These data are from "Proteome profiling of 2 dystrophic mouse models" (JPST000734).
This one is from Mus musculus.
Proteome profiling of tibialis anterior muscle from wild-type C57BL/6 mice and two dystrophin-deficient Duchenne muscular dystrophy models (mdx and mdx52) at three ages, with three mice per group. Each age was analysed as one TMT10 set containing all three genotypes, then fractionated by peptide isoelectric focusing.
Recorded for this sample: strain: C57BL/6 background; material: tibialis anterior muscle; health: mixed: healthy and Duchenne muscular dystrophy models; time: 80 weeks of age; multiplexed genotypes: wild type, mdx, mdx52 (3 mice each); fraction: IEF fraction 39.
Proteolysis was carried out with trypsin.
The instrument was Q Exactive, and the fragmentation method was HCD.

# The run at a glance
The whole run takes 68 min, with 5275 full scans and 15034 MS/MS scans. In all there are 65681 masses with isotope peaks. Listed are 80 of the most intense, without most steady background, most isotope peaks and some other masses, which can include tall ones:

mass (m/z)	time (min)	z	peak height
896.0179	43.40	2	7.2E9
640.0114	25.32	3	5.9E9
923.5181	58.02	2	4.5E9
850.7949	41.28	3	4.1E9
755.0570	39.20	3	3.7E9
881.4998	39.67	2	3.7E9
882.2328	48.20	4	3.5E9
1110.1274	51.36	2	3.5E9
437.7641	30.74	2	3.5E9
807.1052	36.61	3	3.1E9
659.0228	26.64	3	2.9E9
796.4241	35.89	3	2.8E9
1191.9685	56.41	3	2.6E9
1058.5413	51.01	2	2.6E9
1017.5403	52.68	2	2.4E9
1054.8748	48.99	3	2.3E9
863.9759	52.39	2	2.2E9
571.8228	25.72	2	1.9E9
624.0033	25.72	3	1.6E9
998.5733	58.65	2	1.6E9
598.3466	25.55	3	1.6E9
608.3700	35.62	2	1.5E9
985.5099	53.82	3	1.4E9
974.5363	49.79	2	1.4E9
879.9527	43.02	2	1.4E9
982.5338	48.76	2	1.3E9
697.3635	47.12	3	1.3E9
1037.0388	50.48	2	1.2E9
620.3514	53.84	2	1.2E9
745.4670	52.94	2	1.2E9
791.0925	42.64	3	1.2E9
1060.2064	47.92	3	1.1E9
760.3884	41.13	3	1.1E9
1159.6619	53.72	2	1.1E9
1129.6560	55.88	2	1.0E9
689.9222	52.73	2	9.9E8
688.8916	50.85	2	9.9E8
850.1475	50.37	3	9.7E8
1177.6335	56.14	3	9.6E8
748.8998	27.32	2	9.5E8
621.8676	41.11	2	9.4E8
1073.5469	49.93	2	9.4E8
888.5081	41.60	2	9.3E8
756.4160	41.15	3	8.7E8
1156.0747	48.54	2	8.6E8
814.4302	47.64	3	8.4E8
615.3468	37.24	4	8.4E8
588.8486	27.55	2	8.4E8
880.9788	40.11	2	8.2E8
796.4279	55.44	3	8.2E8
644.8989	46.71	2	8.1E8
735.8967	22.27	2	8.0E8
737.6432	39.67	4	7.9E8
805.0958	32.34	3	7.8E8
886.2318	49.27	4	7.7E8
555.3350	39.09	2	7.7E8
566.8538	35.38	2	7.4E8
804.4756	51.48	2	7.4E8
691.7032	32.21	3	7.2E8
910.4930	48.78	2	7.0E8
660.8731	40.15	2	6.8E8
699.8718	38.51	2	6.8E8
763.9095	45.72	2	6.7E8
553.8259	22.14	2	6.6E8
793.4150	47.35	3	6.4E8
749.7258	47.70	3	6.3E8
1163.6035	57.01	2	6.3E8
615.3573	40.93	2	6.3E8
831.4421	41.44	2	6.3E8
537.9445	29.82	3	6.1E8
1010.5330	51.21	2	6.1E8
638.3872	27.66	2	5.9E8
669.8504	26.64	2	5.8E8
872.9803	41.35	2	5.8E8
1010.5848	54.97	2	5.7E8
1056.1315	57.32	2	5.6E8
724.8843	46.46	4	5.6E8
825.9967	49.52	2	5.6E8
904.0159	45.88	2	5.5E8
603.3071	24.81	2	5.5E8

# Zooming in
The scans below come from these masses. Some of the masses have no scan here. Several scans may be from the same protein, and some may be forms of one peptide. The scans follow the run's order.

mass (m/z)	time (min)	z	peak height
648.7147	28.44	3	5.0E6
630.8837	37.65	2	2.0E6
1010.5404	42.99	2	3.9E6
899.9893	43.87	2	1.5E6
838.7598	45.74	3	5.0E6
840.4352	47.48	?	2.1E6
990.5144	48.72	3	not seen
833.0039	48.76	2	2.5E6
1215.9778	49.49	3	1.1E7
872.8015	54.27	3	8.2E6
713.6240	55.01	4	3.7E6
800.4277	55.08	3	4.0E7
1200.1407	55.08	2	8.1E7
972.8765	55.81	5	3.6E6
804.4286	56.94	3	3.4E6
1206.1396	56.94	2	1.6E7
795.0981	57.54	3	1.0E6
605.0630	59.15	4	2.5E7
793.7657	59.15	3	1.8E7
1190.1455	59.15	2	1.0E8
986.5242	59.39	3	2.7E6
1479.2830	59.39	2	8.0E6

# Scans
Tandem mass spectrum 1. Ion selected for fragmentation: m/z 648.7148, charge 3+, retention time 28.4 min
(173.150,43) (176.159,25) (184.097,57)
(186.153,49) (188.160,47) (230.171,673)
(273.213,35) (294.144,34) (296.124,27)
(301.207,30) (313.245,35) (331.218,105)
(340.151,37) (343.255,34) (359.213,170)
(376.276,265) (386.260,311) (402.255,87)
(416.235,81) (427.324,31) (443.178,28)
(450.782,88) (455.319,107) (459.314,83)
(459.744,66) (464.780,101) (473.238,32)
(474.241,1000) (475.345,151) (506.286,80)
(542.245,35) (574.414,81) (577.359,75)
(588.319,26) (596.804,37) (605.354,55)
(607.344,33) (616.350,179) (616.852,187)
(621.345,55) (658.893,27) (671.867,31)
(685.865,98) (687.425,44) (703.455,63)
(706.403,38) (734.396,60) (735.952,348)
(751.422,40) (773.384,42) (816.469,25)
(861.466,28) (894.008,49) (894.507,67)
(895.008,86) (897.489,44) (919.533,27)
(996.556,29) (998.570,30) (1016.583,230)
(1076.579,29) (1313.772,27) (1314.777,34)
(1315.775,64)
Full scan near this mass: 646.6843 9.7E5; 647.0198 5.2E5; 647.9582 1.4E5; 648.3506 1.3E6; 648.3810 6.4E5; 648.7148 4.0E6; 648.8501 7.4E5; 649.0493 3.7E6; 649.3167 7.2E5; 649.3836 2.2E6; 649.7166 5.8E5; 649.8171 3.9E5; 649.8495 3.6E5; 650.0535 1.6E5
Proposed peptides:
  [+229.1629]-EDPK[+229.1629]PSQ[+0.9840]EVVK[+229.1629], 98%
From: Histone-lysine N-methyltransferase Smyd1 (Smyd1, P97443)
Interpreted peaks: intact tag at 230.171, a1 at 331.218, b1 at 359.213, y1 at 376.276, internal PK[+229.1629]-CO at 427.324, internal PSQ[+0.9840]E at 443.178, internal PK[+229.1629] at 455.319, b4²⁺ at 464.780, b2 at 474.241, y2 at 475.345, internal PSQ[+0.9840]EV at 542.245, y3 at 574.414, b7²⁺ at 621.345, b8²⁺ at 685.865, y8²⁺ at 687.425, y4 at 703.455, y9²⁺ at 735.952, internal PK[+229.1629]PSQ[+0.9840]E at 897.489, y6 at 919.533, y7-H2O at 998.570, y7 at 1016.583

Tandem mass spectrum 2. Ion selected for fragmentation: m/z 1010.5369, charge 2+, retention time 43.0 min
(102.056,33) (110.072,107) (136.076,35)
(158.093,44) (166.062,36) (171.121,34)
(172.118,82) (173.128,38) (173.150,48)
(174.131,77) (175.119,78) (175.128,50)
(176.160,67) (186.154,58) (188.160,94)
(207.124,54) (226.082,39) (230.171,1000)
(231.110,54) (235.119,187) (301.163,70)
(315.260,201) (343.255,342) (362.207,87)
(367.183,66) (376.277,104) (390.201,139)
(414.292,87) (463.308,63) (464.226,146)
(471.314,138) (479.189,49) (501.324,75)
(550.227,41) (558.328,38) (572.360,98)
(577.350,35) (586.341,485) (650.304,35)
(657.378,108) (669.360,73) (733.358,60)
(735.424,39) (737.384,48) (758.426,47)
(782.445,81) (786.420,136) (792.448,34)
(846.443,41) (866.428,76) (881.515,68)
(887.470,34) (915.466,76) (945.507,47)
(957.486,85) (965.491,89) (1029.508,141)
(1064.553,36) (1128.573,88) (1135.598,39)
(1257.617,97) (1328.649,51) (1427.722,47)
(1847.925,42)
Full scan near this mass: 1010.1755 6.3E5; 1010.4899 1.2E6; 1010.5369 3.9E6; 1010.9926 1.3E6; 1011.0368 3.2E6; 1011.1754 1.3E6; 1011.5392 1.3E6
Proposed peptides:
  [+229.1629]-LQDAEIARLM[+15.9949]DDLDR with an M+1 precursor, 30%
From: Protein S100-A6 (S100a6, P14069), if the peptide is right
Interpreted peaks: imm(E) at 102.056, y1-NH3 at 158.093, y1 at 175.119, intact tag at 230.171, a1 at 315.260, b1 at 343.255, b2 at 471.314, b3 at 586.341, b4 at 657.378, a5 at 758.426, b5 at 786.420

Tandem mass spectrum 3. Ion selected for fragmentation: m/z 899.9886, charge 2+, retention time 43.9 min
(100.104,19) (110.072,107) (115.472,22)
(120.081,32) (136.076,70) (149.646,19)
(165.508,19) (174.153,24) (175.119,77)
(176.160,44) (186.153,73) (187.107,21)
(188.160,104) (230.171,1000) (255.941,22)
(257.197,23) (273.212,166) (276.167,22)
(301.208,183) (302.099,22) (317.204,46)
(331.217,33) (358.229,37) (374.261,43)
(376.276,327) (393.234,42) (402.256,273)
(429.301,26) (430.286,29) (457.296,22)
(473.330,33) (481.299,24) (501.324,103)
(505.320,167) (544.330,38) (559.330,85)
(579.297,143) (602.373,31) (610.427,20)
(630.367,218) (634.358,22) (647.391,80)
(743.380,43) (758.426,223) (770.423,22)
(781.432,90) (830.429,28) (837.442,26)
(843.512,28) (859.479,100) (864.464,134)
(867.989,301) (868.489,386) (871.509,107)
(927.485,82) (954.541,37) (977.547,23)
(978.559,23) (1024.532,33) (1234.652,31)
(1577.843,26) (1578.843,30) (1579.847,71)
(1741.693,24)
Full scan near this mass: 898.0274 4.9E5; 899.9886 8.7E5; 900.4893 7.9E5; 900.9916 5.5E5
Proposed peptides:
  [+229.1629]-ATVEQLM[+15.9949]FEEK[+229.1629], 99%
From: Rab GTPase-binding effector protein 1 (Rabep1, O35551)
Interpreted peaks: imm(F) at 120.081, intact tag at 230.171, a1 at 273.212, b1 at 301.208, a2 at 374.261, y1 at 376.276, b2 at 402.256, a3 at 473.330, b3 at 501.324, y2 at 505.320, a4 at 602.373, b4 at 630.367, y3 at 634.358, b5 at 758.426, y4 at 781.432, a6 at 843.512, y5-CH4SO at 864.464, precursor-CH4SO²⁺ at 867.989, precursor-CH4SO²⁺ 13C at 868.489, b6 at 871.509, b7-CH4SO at 954.541, y6-CH4SO at 977.547, y6-NH3 at 1024.532, y8-CH4SO at 1234.652

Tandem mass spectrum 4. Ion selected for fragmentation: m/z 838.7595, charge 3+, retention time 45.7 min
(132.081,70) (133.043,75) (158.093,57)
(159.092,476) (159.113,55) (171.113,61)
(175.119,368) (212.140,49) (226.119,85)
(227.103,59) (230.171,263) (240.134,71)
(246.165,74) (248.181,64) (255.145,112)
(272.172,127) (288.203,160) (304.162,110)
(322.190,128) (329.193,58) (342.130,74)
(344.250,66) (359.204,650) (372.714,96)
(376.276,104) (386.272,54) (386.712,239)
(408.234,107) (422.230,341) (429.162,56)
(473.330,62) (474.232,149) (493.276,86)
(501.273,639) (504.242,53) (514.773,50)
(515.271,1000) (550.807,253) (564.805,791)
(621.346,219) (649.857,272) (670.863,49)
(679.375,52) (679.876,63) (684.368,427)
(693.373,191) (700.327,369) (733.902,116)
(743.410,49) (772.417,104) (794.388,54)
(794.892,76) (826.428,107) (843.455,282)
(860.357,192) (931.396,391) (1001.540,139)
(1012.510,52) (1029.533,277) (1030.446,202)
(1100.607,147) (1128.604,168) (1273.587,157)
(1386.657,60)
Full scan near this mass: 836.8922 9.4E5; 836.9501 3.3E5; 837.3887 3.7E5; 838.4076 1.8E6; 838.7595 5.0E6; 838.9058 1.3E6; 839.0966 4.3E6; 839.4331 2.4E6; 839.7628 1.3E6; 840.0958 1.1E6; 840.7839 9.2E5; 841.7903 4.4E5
Proposed peptides:
  [+229.1629]-RQEEAWVIGSVVAC[+57.0215]PEDSPR, 99%
From: Trifunctional purine biosynthetic protein adenosine-3 (Gart, Q64737)
Interpreted peaks: imm(C(cam)) at 133.043, y1-NH3 at 158.093, imm(W) at 159.092, internal IG at 171.113, y1 at 175.119, internal PE at 227.103, intact tag at 230.171, y2-NH3 at 255.145, y2 at 272.172, b3²⁺ at 322.190, internal PED at 342.130, y3 at 359.204, b1 at 386.272, b4²⁺ at 386.712, b5²⁺ at 422.230, internal PEDS at 429.162, y4 at 474.232, b6²⁺ at 515.271, b7²⁺ at 564.805, b8²⁺ at 621.346, b9²⁺ at 649.857, b10-H2O²⁺ at 684.368, b10²⁺ at 693.373, y6 at 700.327, b11-H2O²⁺ at 733.902, b4 at 772.417, b5-NH3 at 826.428, b5 at 843.455, y7 at 860.357, y8 at 931.396, a6 at 1001.540, b6-NH3 at 1012.510, b6 at 1029.533, a7 at 1100.607, b7 at 1128.604, y12 at 1273.587

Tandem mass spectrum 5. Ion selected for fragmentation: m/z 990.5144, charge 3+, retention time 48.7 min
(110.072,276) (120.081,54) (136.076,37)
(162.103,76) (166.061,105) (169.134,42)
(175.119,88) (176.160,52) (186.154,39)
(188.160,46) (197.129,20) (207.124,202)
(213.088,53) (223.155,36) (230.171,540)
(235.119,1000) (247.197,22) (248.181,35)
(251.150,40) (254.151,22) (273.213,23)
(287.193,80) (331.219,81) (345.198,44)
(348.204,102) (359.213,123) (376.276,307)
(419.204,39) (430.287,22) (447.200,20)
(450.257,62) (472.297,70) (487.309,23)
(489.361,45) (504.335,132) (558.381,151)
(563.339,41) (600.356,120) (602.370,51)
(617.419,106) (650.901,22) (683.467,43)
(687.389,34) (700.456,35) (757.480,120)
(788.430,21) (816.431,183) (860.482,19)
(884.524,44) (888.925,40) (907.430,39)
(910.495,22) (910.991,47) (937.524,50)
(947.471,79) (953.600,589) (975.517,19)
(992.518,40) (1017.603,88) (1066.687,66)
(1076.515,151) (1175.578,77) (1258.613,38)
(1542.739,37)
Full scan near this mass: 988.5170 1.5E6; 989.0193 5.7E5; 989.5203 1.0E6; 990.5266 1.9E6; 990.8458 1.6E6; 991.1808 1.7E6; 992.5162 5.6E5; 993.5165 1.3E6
Proposed peptides:
  [+229.1629]-ELQSEMEVM[+15.9949]APDPHLPVGM[+15.9949]IQK[+229.1629], 99%
From: Leiomodin-3 (Lmod3, E9QA62)
Interpreted peaks: imm(H) at 110.072, intact tag at 230.171, internal PVG at 254.151, a1 at 331.219, internal PHL at 348.204, b1 at 359.213, y1 at 376.276, internal PDPH at 447.200, b2 at 472.297, y2-NH3 at 487.309, y2 at 504.335, b3 at 600.356, y3 at 617.419, b4 at 687.389, y4-CH4SO at 700.456, y5-CH4SO at 757.480, b5 at 816.431, b6 at 947.471, y7-CH4SO at 953.600, y7 at 1017.603, y8-CH4SO at 1066.687, b7 at 1076.515, b8 at 1175.578, b9-CH4SO at 1258.613

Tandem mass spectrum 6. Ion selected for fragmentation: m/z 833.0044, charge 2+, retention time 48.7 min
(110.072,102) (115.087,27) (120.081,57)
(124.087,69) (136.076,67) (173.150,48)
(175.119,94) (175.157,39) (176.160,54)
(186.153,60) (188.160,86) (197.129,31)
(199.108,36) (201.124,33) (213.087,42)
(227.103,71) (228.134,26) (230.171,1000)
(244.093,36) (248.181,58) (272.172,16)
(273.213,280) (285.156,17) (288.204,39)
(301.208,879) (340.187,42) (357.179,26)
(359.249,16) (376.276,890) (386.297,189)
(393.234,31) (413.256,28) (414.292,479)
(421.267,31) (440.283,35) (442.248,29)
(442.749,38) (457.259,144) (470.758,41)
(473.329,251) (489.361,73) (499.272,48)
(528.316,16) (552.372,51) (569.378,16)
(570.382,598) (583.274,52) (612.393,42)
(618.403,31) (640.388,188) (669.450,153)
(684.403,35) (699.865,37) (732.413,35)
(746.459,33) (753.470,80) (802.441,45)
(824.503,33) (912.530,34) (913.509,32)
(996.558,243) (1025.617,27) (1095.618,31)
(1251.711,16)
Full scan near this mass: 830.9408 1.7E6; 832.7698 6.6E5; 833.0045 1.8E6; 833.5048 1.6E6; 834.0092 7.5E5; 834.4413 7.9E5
Proposed peptides:
  [+229.1629]-ALPELAGDVPPK[+229.1629], 99%
From: Vacuolar protein sorting-associated protein 37C (Vps37c, Q8R105)
Interpreted peaks: internal VP at 197.129, internal PE-CO at 199.108, internal PE at 227.103, intact tag at 230.171, internal AGD at 244.093, a1 at 273.213, b1 at 301.208, internal LPE at 340.187, internal LAGD at 357.179, y1-NH3 at 359.249, y1 at 376.276, a2 at 386.297, b2 at 414.292, y2 at 473.329, y3-H2O at 552.372, y3 at 570.382, internal PELAGD at 583.274, a4 at 612.393, b4 at 640.388, y4 at 669.450, b5 at 753.470, b6 at 824.503, y7 at 912.530, b8 at 996.558, y8 at 1025.617, b9 at 1095.618, y10 at 1251.711

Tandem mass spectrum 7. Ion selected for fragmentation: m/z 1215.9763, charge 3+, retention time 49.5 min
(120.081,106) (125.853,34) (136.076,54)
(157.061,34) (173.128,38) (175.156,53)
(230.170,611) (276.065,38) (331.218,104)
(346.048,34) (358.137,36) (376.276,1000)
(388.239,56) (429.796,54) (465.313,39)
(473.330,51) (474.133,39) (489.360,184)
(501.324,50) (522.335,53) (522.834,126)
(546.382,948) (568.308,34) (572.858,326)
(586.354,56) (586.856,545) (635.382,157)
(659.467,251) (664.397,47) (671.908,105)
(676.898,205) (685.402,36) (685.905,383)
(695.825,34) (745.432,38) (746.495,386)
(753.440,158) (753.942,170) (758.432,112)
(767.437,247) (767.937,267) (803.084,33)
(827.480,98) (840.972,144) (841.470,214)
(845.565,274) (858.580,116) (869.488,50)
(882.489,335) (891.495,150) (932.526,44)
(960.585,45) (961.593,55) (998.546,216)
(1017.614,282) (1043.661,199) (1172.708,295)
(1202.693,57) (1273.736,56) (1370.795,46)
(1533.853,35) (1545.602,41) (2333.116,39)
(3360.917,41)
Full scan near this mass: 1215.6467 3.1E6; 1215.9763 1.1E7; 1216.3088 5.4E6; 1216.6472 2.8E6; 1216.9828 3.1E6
Proposed peptides:
  [+229.1629]-TGLK[+229.1629]ANEPTYFTVDC[+57.0215]SEAGQGDVSIGIK[+229.1629] with an M+1 precursor, 99%
From: Filamin-C (Flnc, Q8VHX6)
Interpreted peaks: imm(F) at 120.081, imm(Y) at 136.076, intact tag at 230.170, internal DC[+57.0215] at 276.065, b1 at 331.218, internal GQGD at 358.137, y1 at 376.276, b2 at 388.239, b4²⁺ at 429.796, b5²⁺ at 465.313, a3 at 473.330, y2 at 489.360, b3 at 501.324, b6²⁺ at 522.335, b6²⁺ 13C at 522.834, y3 at 546.382, b7²⁺ at 586.856, b8²⁺ at 635.382, y4 at 659.467, b9-H2O²⁺ at 676.898, b9²⁺ at 685.905, y5 at 746.495, b10-H2O²⁺ at 758.432, b10²⁺ at 767.437, b10²⁺ 13C at 767.937, b11²⁺ at 840.972, b11²⁺ 13C at 841.470, y6 at 845.565, b4 at 858.580, b12-H2O²⁺ at 882.489, b12²⁺ at 891.495, y7 at 960.585, y7 13C at 961.593, b14²⁺ at 998.546, y8 at 1017.614, b6 at 1043.661, b7 at 1172.708, y10 at 1202.693, y11 at 1273.736, b9 at 1370.795

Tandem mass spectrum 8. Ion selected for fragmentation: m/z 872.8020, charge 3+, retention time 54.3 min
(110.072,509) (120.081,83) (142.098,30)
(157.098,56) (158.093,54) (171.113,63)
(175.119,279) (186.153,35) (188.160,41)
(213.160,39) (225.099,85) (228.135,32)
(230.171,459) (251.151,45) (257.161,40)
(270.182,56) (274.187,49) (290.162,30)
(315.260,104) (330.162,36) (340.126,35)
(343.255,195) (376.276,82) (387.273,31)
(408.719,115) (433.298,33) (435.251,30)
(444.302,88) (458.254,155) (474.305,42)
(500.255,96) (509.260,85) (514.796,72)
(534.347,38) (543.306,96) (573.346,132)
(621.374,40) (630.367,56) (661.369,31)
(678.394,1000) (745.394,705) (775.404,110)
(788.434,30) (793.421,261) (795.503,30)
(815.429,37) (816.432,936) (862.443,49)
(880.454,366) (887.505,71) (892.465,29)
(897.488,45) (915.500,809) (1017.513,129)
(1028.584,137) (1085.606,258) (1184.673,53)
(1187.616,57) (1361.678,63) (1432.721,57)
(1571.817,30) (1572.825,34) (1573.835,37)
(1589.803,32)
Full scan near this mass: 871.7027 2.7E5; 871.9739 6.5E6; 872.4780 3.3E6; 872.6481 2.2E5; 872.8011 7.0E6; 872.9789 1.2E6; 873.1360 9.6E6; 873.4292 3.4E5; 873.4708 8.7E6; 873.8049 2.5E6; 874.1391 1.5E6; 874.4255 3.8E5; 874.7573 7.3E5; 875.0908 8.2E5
Proposed peptides:
  [+229.1629]-ITEGDAVIGVASSGLHSN[+0.9840]GFSLVR, 99%
From: Trifunctional purine biosynthetic protein adenosine-3 (Gart, Q64737)
Interpreted peaks: imm(H) at 110.072, imm(F) at 120.081, internal GV at 157.098, y1-NH3 at 158.093, internal AV at 171.113, y1 at 175.119, internal VI at 213.160, internal HS at 225.099, internal GVA at 228.135, intact tag at 230.171, internal LH at 251.151, y2-NH3 at 257.161, internal VIG at 270.182, y2 at 274.187, a1 at 315.260, internal HSN[+0.9840] at 340.126, b1 at 343.255, y3 at 387.273, b2 at 444.302, y4 at 474.305, y9-H2O²⁺ at 500.255, y9²⁺ at 509.260, b3 at 573.346, y5 at 621.374, b4 at 630.367, y6-NH3 at 661.369, y6 at 678.394, b5 at 745.394, y7-H2O at 775.404, a6 at 788.434, y7 at 793.421, b6 at 816.432, y8-H2O at 862.443, y8 at 880.454, a7 at 887.505, y18-NH3²⁺ at 892.465, b7-H2O at 897.488, b7 at 915.500, y9 at 1017.513, b8 at 1028.584, b9 at 1085.606, b10 at 1184.673, y11 at 1187.616, y13 at 1361.678, y14 at 1432.721

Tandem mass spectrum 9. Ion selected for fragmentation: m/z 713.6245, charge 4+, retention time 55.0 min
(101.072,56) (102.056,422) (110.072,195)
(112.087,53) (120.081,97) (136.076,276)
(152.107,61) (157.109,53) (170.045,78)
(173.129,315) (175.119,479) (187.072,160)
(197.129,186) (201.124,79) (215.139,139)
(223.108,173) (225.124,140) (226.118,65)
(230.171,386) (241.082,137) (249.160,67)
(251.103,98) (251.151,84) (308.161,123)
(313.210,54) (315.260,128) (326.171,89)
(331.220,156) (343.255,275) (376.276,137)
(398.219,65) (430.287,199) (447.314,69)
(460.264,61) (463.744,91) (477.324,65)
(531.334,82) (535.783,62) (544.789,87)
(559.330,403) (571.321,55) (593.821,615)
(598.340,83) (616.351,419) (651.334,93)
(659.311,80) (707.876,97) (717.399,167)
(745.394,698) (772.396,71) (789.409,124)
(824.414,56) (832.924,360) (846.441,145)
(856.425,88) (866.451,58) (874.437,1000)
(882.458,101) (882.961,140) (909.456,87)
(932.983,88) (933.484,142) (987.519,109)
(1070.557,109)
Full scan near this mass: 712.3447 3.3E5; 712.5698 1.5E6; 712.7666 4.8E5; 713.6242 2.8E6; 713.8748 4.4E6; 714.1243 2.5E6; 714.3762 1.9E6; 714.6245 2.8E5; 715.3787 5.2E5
Proposed peptides:
  [+229.1629]-ISEGEELTVSYIDFLHLSEERR, 99%
From: Histone-lysine N-methyltransferase Smyd1 (Smyd1, P97443)
Interpreted peaks: imm(E) at 102.056, imm(H) at 110.072, imm(R-NH3) at 112.087, imm(F) at 120.081, imm(Y) at 136.076, y1-H2O at 157.109, internal TV-CO at 173.129, y1 at 175.119, internal EG at 187.072, internal LT-H2O at 197.129, internal TV at 201.124, internal LT at 215.139, internal SY-CO at 223.108, y5³⁺ at 226.118, intact tag at 230.171, internal SY at 251.103, internal LH at 251.151, y2-H2O at 313.210, a1 at 315.260, y2 at 331.220, b1 at 343.255, internal FLH at 398.219, b2 at 430.287, y3 at 460.264, y7²⁺ at 463.744, a3 at 531.334, b3 at 559.330, y9²⁺ at 593.821, b4-H2O at 598.340, b4 at 616.351, y10²⁺ at 651.334, y5-NH3 at 659.311, y11²⁺ at 707.876, a5 at 717.399, b5 at 745.394, y6-NH3 at 772.396, y13-NH3²⁺ at 824.414, y13²⁺ at 832.924, a6 at 846.441, b6-H2O at 856.425, b6 at 874.437, y14²⁺ at 882.458, y14²⁺ 13C at 882.961, y7-NH3 at 909.456, y15²⁺ at 932.983, y15²⁺ 13C at 933.484, b7 at 987.519, b8-H2O at 1070.557

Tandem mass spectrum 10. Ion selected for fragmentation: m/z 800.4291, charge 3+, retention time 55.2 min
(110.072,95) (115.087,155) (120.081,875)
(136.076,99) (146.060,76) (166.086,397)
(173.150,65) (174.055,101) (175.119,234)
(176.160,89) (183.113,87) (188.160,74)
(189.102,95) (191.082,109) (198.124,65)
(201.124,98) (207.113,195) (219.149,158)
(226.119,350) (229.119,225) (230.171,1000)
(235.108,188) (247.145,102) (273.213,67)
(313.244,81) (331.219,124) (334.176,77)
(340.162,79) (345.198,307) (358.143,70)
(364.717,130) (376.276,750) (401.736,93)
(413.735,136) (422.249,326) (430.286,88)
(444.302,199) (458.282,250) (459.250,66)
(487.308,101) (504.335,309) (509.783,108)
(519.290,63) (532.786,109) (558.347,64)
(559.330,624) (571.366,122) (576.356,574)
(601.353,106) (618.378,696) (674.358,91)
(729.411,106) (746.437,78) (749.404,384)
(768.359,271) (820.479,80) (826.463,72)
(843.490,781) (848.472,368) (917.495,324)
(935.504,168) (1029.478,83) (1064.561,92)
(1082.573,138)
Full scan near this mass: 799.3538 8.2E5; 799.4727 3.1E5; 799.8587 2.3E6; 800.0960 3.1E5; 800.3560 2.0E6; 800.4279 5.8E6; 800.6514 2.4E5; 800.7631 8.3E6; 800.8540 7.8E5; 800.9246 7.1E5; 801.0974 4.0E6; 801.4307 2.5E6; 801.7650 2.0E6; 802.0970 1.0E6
Proposed peptides:
  [+229.1629]-TIDW[+3.9949]VSFVEVM[+15.9949]PQNQK[+229.1629], 90%
From: ATP synthase peripheral stalk subunit d, mitochondrial (Atp5pd, Q9DCX2)
Interpreted peaks: imm(F) at 120.081, internal PQ-CO at 198.124, internal ID-CO at 201.124, internal SF-CO at 207.113, internal FV-CO at 219.149, internal PQ at 226.119, internal ID at 229.119, intact tag at 230.171, internal SF at 235.108, internal FV at 247.145, b1 at 331.219, internal VSF at 334.176, internal PQN at 340.162, y1 at 376.276, y5-NH3²⁺ at 413.735, y5²⁺ at 422.249, b2 at 444.302, y2-NH3 at 487.308, y2 at 504.335, b3 at 559.330, y3-NH3 at 601.353, y3 at 618.378, y4-NH3 at 729.411, y4 at 746.437, b4 at 749.404, a5 at 820.479, y5-NH3 at 826.463, y5 at 843.490, b5 at 848.472, b6-H2O at 917.495, b6 at 935.504, b7-H2O at 1064.561, b7 at 1082.573

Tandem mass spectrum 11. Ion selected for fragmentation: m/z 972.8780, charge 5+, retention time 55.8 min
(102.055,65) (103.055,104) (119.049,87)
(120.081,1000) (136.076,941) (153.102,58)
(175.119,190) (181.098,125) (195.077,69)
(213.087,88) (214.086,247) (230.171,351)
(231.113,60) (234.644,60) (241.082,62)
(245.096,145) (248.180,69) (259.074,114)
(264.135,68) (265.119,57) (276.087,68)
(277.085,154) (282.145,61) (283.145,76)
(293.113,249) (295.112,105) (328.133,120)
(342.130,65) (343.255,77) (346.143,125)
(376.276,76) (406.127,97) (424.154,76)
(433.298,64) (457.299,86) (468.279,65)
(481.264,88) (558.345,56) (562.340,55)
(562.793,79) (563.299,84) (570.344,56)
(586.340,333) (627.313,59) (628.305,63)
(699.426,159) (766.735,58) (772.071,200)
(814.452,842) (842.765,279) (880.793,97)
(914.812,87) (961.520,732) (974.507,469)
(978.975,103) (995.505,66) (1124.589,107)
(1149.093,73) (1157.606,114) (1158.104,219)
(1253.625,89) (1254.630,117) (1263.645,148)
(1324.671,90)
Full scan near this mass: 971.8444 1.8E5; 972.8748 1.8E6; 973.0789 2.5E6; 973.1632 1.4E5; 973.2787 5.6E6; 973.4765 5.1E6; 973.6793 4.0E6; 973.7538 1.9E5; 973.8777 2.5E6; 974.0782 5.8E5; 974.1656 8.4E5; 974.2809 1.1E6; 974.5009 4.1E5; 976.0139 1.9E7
Proposed peptides:
  [+229.1629]-LNEIDFYEAFM[+15.9949]EEPM[+15.9949]TIPDK[+229.1629]PNSEEEIVSFVEEHRR, 90%
From: Calsequestrin-1 (Casq1, O09165)
Interpreted peaks: imm(E) at 102.055, imm(F) at 120.081, imm(Y) at 136.076, y1 at 175.119, internal PD at 213.087, intact tag at 230.171, y3²⁺ at 234.644, internal PM[+15.9949] at 245.096, internal M[+15.9949]E-H2O at 259.074, internal YE-CO at 265.119, internal M[+15.9949]E at 277.085, internal YE at 293.113, internal FM[+15.9949] at 295.112, internal PM[+15.9949]T-H2O at 328.133, b1 at 343.255, internal PM[+15.9949]T at 346.143, internal M[+15.9949]EE at 406.127, internal FM[+15.9949]E at 424.154, b2 at 457.299, y3 at 468.279, a3 at 558.345, internal PDK[+229.1629] at 570.344, b3 at 586.340, b4 at 699.426, y17³⁺ at 772.071, b5 at 814.452, y19³⁺ at 842.765, b6 at 961.520, y16²⁺ at 978.975, y23³⁺ at 995.505, b7 at 1124.589, y17-NH3²⁺ at 1149.093, y17²⁺ at 1157.606, y17²⁺ 13C at 1158.104, b8 at 1253.625, y19-H2O²⁺ at 1254.630, y19²⁺ at 1263.645, b9 at 1324.671

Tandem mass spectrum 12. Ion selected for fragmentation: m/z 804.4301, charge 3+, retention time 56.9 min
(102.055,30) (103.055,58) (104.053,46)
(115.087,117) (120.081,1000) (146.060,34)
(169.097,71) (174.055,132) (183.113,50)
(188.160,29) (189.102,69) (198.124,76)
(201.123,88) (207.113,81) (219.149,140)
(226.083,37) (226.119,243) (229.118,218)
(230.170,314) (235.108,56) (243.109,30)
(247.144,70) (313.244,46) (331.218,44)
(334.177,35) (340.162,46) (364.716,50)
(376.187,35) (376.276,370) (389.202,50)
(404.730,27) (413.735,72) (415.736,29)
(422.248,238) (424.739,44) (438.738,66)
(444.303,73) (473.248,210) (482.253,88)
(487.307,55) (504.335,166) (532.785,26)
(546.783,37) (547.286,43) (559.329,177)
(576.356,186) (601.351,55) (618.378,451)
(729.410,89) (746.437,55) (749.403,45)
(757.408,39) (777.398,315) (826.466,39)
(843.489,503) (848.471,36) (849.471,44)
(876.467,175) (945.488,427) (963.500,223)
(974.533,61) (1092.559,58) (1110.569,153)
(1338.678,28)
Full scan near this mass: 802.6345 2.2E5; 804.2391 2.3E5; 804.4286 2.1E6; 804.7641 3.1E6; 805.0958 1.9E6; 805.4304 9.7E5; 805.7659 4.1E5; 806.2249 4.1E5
Compared with scan 10, this peptide measures about 12.00 Da heavier. The peaks in common include that scan's b2, b3, y1, y2, y3, y4, y5 and y5²⁺.
Proposed peptides:
  [+229.1629]-TIDW[+31.9898]VSFVEVMPQNQK[+229.1629], 90%
From: ATP synthase peripheral stalk subunit d, mitochondrial (Atp5pd, Q9DCX2)
Interpreted peaks: imm(E) at 102.055, imm(M) at 104.053, imm(F) at 120.081, internal PQ-CO at 198.124, internal ID-CO at 201.123, internal SF-CO at 207.113, internal FV-CO at 219.149, internal PQ at 226.119, internal ID at 229.118, intact tag at 230.170, internal SF at 235.108, internal QN at 243.109, internal FV at 247.144, b1 at 331.218, internal VSF at 334.177, internal PQN at 340.162, internal FVE at 376.187, y1 at 376.276, y5-NH3²⁺ at 413.735, y5²⁺ at 422.248, b2 at 444.303, y2-NH3 at 487.307, y2 at 504.335, b3 at 559.329, y3-NH3 at 601.351, y3 at 618.378, y4-NH3 at 729.410, y4 at 746.437, a4 at 749.403, b4 at 777.398, y5-NH3 at 826.466, y5 at 843.489, a5 at 848.471, b5 at 876.467, b6-H2O at 945.488, b6 at 963.500, y6 at 974.533, b7-H2O at 1092.559, b7 at 1110.569, b9 at 1338.678

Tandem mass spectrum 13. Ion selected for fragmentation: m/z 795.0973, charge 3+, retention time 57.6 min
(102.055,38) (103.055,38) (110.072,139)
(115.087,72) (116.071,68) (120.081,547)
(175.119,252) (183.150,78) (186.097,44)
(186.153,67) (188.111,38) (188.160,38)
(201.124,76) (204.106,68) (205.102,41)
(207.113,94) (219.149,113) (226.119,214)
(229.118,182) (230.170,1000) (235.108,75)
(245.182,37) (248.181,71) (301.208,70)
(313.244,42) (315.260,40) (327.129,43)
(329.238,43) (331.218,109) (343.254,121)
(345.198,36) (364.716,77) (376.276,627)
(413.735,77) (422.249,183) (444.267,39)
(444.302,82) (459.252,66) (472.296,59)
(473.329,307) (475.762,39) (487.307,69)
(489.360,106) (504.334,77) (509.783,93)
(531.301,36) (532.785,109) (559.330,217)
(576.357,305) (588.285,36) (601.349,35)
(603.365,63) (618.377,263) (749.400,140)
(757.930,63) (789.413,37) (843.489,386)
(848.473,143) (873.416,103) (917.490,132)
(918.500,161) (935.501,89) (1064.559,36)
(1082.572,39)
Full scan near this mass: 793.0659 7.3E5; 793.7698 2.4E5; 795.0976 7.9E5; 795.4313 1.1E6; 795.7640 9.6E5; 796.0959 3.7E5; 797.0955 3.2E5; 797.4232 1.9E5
Relative to scan 10, this peptide measures about 16.00 Da lighter. Shared peaks include that scan's b5, b6, b7, y1, y2, y3, y5 and y5²⁺.
Proposed peptides:
  [+229.1629]-TIDW[+3.9949]VSFVEVMPQNQK[+229.1629], 90%
From: ATP synthase peripheral stalk subunit d, mitochondrial (Atp5pd, Q9DCX2)
Interpreted peaks: imm(E) at 102.055, imm(F) at 120.081, internal ID-CO at 201.124, internal SF-CO at 207.113, internal PQ at 226.119, internal ID at 229.118, intact tag at 230.170, internal SF at 235.108, b1 at 331.218, y1 at 376.276, y5-NH3²⁺ at 413.735, y5²⁺ at 422.249, b2 at 444.302, y2-NH3 at 487.307, y2 at 504.334, b3 at 559.330, y3-NH3 at 601.349, y3 at 618.377, b4 at 749.400, precursor-NH3³⁺ at 789.413, y5 at 843.489, b5 at 848.473, b6-H2O at 917.490, b6 at 935.501, b7-H2O at 1064.559, b7 at 1082.572

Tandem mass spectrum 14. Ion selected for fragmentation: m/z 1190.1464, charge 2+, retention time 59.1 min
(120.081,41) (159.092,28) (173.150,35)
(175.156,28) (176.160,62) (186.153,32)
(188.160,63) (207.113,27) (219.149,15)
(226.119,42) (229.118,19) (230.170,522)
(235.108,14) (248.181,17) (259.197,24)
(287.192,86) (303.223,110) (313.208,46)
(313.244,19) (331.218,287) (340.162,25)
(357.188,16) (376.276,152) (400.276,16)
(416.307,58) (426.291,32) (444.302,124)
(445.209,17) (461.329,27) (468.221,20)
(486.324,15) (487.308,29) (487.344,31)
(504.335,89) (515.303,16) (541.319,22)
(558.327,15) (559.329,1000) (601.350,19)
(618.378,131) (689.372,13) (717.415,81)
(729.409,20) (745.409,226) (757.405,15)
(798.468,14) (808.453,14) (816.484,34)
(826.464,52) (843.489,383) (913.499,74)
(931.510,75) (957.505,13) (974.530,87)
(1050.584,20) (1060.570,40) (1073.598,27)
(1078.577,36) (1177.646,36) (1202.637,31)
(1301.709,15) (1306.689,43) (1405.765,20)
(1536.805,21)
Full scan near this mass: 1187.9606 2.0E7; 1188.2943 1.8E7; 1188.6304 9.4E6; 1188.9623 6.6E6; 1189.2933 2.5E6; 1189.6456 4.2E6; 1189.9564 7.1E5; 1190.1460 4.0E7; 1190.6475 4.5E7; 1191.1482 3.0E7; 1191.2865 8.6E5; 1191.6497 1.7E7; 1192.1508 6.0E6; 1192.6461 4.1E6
Against scan 13, the neutral mass is about 3.99 Da lighter. Recurring here: that scan's b1, b2, b3, y1, y2, y3 and y5. Moved by the same mass: that scan's b4 to 745.409, b6 to 931.510, b7 to 1078.577.
Proposed peptides:
  [+229.1629]-TIDWVSFVEVMPQNQK[+229.1629], 99%
From: ATP synthase peripheral stalk subunit d, mitochondrial (Atp5pd, Q9DCX2)
Interpreted peaks: imm(F) at 120.081, imm(W) at 159.092, internal SF-CO at 207.113, internal PQ at 226.119, internal ID at 229.118, intact tag at 230.170, internal SF at 235.108, a1 at 303.223, b1 at 331.218, internal PQN at 340.162, y1 at 376.276, a2 at 416.307, b2-H2O at 426.291, b2 at 444.302, internal PQNQ at 468.221, y2-H2O at 486.324, y2-NH3 at 487.308, y2 at 504.335, b3-H2O at 541.319, b3 at 559.329, y3-NH3 at 601.350, y3 at 618.378, a4 at 717.415, y4-NH3 at 729.409, b4 at 745.409, b5-H2O at 826.464, y5 at 843.489, b6-H2O at 913.499, b6 at 931.510, y6-NH3 at 957.505, y6 at 974.530, a7 at 1050.584, b7-H2O at 1060.570, y7 at 1073.598, b7 at 1078.577, b8 at 1177.646, y8 at 1202.637, y9 at 1301.709, b9 at 1306.689, b10 at 1405.765, b11 at 1536.805

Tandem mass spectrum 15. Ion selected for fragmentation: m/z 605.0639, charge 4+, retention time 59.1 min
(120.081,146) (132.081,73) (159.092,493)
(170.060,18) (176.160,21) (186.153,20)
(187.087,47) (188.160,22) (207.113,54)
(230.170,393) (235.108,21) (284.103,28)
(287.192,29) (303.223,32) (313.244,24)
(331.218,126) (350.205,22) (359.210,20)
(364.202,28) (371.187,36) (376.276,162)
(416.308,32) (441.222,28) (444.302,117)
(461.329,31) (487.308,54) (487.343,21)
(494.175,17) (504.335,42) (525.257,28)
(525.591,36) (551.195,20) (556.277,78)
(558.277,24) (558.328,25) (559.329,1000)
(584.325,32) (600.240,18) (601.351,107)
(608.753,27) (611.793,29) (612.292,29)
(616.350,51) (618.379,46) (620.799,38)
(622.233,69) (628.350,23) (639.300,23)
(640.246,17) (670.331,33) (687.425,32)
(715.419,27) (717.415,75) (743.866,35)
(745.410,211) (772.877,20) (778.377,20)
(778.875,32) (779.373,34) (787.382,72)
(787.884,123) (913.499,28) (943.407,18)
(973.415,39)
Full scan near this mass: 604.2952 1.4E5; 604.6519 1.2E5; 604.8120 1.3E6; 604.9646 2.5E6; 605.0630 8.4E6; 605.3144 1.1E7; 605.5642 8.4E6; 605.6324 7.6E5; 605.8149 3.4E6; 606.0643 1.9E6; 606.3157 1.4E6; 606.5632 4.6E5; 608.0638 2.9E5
Proposed peptides: none found

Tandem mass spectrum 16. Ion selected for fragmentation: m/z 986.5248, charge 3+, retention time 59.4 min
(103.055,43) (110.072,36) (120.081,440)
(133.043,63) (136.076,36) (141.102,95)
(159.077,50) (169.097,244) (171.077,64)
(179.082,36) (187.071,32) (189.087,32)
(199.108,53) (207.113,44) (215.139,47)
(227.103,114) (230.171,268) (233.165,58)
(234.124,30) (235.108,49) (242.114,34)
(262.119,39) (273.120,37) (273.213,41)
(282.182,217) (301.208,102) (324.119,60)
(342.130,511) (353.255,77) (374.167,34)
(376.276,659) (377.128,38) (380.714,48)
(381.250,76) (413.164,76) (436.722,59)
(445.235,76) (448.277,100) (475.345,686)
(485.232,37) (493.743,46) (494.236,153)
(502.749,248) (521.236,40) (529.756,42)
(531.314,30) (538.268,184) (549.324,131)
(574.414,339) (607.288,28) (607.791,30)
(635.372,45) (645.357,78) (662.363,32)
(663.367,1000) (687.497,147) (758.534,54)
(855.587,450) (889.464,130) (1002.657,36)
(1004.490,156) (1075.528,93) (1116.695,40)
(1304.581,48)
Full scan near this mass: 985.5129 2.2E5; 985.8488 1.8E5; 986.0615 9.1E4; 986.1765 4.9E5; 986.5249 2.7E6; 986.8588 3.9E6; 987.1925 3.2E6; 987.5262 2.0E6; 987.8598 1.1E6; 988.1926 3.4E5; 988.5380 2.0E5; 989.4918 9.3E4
Proposed peptides:
  [+229.1629]-AFTNPEDAC[+57.0215]SFITSANFPALVVK[+229.1629], 99%
From: Trifunctional purine biosynthetic protein adenosine-3 (Gart, Q64737)
Interpreted peaks: imm(F) at 120.081, imm(C(cam)) at 133.043, internal PA-CO at 141.102, internal SA at 159.077, internal PA at 169.097, internal TS-H2O at 171.077, internal DA at 187.071, internal TS at 189.087, internal PE-CO at 199.108, internal SF-CO at 207.113, internal IT at 215.139, internal PE at 227.103, intact tag at 230.171, internal NF-CO at 234.124, internal SF at 235.108, internal NF at 262.119, internal SAN at 273.120, a1 at 273.213, internal PAL at 282.182, b1 at 301.208, internal PED-H2O at 324.119, internal PED at 342.130, internal TSAN at 374.167, y1 at 376.276, internal PALV at 381.250, internal PEDA at 413.164, b2 at 448.277, y2 at 475.345, b3-H2O at 531.314, b3 at 549.324, y3 at 574.414, a4 at 635.372, b4-H2O at 645.357, b4 at 663.367, y4 at 687.497, y5 at 758.534, y6 at 855.587, b6 at 889.464, y7 at 1002.657, b7 at 1004.490, b8 at 1075.528, y8 at 1116.695, b10-H2O at 1304.581

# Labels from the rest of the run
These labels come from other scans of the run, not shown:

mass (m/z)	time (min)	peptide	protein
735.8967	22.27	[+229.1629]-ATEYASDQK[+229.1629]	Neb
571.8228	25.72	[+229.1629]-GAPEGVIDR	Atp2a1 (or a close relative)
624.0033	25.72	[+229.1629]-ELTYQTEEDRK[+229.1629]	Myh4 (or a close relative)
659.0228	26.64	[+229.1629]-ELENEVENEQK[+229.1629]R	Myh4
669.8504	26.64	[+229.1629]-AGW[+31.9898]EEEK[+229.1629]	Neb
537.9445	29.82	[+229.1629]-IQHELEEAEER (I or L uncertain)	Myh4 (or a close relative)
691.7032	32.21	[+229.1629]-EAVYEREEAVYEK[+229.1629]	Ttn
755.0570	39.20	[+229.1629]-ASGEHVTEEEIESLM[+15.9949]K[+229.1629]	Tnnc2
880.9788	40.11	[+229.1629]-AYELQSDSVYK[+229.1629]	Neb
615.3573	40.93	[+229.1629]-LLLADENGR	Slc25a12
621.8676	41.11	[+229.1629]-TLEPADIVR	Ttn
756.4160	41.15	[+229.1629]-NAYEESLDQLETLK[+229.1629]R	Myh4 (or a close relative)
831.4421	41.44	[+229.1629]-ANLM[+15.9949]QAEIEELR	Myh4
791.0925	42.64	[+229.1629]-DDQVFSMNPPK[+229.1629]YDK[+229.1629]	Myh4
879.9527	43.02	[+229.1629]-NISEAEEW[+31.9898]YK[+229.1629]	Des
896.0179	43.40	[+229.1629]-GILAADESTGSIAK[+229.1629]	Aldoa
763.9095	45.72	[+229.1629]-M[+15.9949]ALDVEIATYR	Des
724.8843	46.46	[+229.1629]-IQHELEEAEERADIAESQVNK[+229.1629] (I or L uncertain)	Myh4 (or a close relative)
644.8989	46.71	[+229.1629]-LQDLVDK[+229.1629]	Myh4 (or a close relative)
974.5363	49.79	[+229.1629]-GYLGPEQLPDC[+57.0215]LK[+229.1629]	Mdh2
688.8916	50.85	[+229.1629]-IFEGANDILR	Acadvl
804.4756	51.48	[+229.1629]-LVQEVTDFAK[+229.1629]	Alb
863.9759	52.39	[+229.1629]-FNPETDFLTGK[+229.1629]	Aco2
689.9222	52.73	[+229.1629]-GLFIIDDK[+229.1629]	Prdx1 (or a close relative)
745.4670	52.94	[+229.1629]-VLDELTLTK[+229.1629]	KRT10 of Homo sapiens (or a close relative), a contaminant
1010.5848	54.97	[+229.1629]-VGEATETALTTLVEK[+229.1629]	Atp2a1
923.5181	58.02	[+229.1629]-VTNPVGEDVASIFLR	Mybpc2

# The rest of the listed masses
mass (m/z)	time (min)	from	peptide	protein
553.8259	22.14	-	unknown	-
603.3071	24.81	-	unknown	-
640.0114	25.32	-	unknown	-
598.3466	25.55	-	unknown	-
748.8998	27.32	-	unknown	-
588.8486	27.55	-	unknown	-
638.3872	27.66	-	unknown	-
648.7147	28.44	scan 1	[+229.1629]-EDPK[+229.1629]PSQ[+0.9840]EVVK[+229.1629]	Smyd1
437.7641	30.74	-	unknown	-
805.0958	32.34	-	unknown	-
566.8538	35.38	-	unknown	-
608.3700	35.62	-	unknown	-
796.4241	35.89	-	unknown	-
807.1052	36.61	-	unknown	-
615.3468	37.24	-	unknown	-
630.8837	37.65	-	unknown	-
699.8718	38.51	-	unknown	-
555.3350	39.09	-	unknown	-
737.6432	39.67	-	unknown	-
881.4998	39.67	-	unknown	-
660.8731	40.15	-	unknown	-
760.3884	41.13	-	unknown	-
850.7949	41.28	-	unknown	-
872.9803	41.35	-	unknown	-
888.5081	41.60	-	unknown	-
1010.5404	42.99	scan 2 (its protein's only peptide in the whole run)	[+229.1629]-LQDAEIARLM[+15.9949]DDLDR with an M+1 precursor (only a guess)	S100a6, if the peptide is right (rests on one peptide)
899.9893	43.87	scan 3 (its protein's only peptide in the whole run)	[+229.1629]-ATVEQLM[+15.9949]FEEK[+229.1629]	Rabep1 (rests on one peptide)
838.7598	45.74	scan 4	[+229.1629]-RQEEAWVIGSVVAC[+57.0215]PEDSPR	Gart
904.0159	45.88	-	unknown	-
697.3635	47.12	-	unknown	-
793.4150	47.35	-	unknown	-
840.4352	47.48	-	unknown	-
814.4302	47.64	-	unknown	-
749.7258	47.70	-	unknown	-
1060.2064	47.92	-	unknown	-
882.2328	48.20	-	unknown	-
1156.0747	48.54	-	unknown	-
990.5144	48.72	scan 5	[+229.1629]-ELQSEMEVM[+15.9949]APDPHLPVGM[+15.9949]IQK[+229.1629]	Lmod3
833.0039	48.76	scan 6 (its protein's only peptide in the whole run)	[+229.1629]-ALPELAGDVPPK[+229.1629]	Vps37c (rests on one peptide)
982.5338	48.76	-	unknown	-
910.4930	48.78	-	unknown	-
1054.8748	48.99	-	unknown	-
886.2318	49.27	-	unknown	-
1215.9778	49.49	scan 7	[+229.1629]-TGLK[+229.1629]ANEPTYFTVDC[+57.0215]SEAGQGDVSIGIK[+229.1629] with an M+1 precursor	Flnc
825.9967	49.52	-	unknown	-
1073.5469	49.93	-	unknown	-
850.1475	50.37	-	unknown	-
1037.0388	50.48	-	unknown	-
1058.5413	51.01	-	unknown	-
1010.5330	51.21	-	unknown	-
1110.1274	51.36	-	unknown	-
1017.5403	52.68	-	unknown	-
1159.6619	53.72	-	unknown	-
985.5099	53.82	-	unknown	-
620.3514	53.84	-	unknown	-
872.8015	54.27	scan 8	[+229.1629]-ITEGDAVIGVASSGLHSN[+0.9840]GFSLVR	Gart
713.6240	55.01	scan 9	[+229.1629]-ISEGEELTVSYIDFLHLSEERR	Smyd1
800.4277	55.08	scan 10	[+229.1629]-TIDW[+3.9949]VSFVEVM[+15.9949]PQNQK[+229.1629]	Atp5pd
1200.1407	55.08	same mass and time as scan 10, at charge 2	[+229.1629]-TIDW[+3.9949]VSFVEVM[+15.9949]PQNQK[+229.1629]	Atp5pd
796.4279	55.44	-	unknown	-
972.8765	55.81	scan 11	[+229.1629]-LNEIDFYEAFM[+15.9949]EEPM[+15.9949]TIPDK[+229.1629]PNSEEEIVSFVEEHRR	Casq1
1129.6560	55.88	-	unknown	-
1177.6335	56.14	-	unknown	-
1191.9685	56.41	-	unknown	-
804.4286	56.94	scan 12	[+229.1629]-TIDW[+31.9898]VSFVEVMPQNQK[+229.1629]	Atp5pd
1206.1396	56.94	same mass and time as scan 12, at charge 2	[+229.1629]-TIDW[+31.9898]VSFVEVMPQNQK[+229.1629]	Atp5pd
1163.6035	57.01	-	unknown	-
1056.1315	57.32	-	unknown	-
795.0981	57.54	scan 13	[+229.1629]-TIDW[+3.9949]VSFVEVMPQNQK[+229.1629]	Atp5pd
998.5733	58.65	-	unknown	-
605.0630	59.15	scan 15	unknown	-
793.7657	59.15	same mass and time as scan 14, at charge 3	[+229.1629]-TIDWVSFVEVMPQNQK[+229.1629]	Atp5pd
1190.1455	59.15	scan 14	[+229.1629]-TIDWVSFVEVMPQNQK[+229.1629]	Atp5pd
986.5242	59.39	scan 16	[+229.1629]-AFTNPEDAC[+57.0215]SFITSANFPALVVK[+229.1629]	Gart
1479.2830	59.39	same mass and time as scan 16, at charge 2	[+229.1629]-AFTNPEDAC[+57.0215]SFITSANFPALVVK[+229.1629]	Gart

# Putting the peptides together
- Scans 1 and 9: 2 peptides of Histone-lysine N-methyltransferase Smyd1 (Smyd1, P97443). These scans cover residues 242-263 and 293-303 of its 490 residues.
- Scans 4, 8 and 16: 3 peptides of Trifunctional purine biosynthetic protein adenosine-3 (Gart, Q64737). These scans cover residues 126-148, 605-628 and 756-775 of its 1010 residues.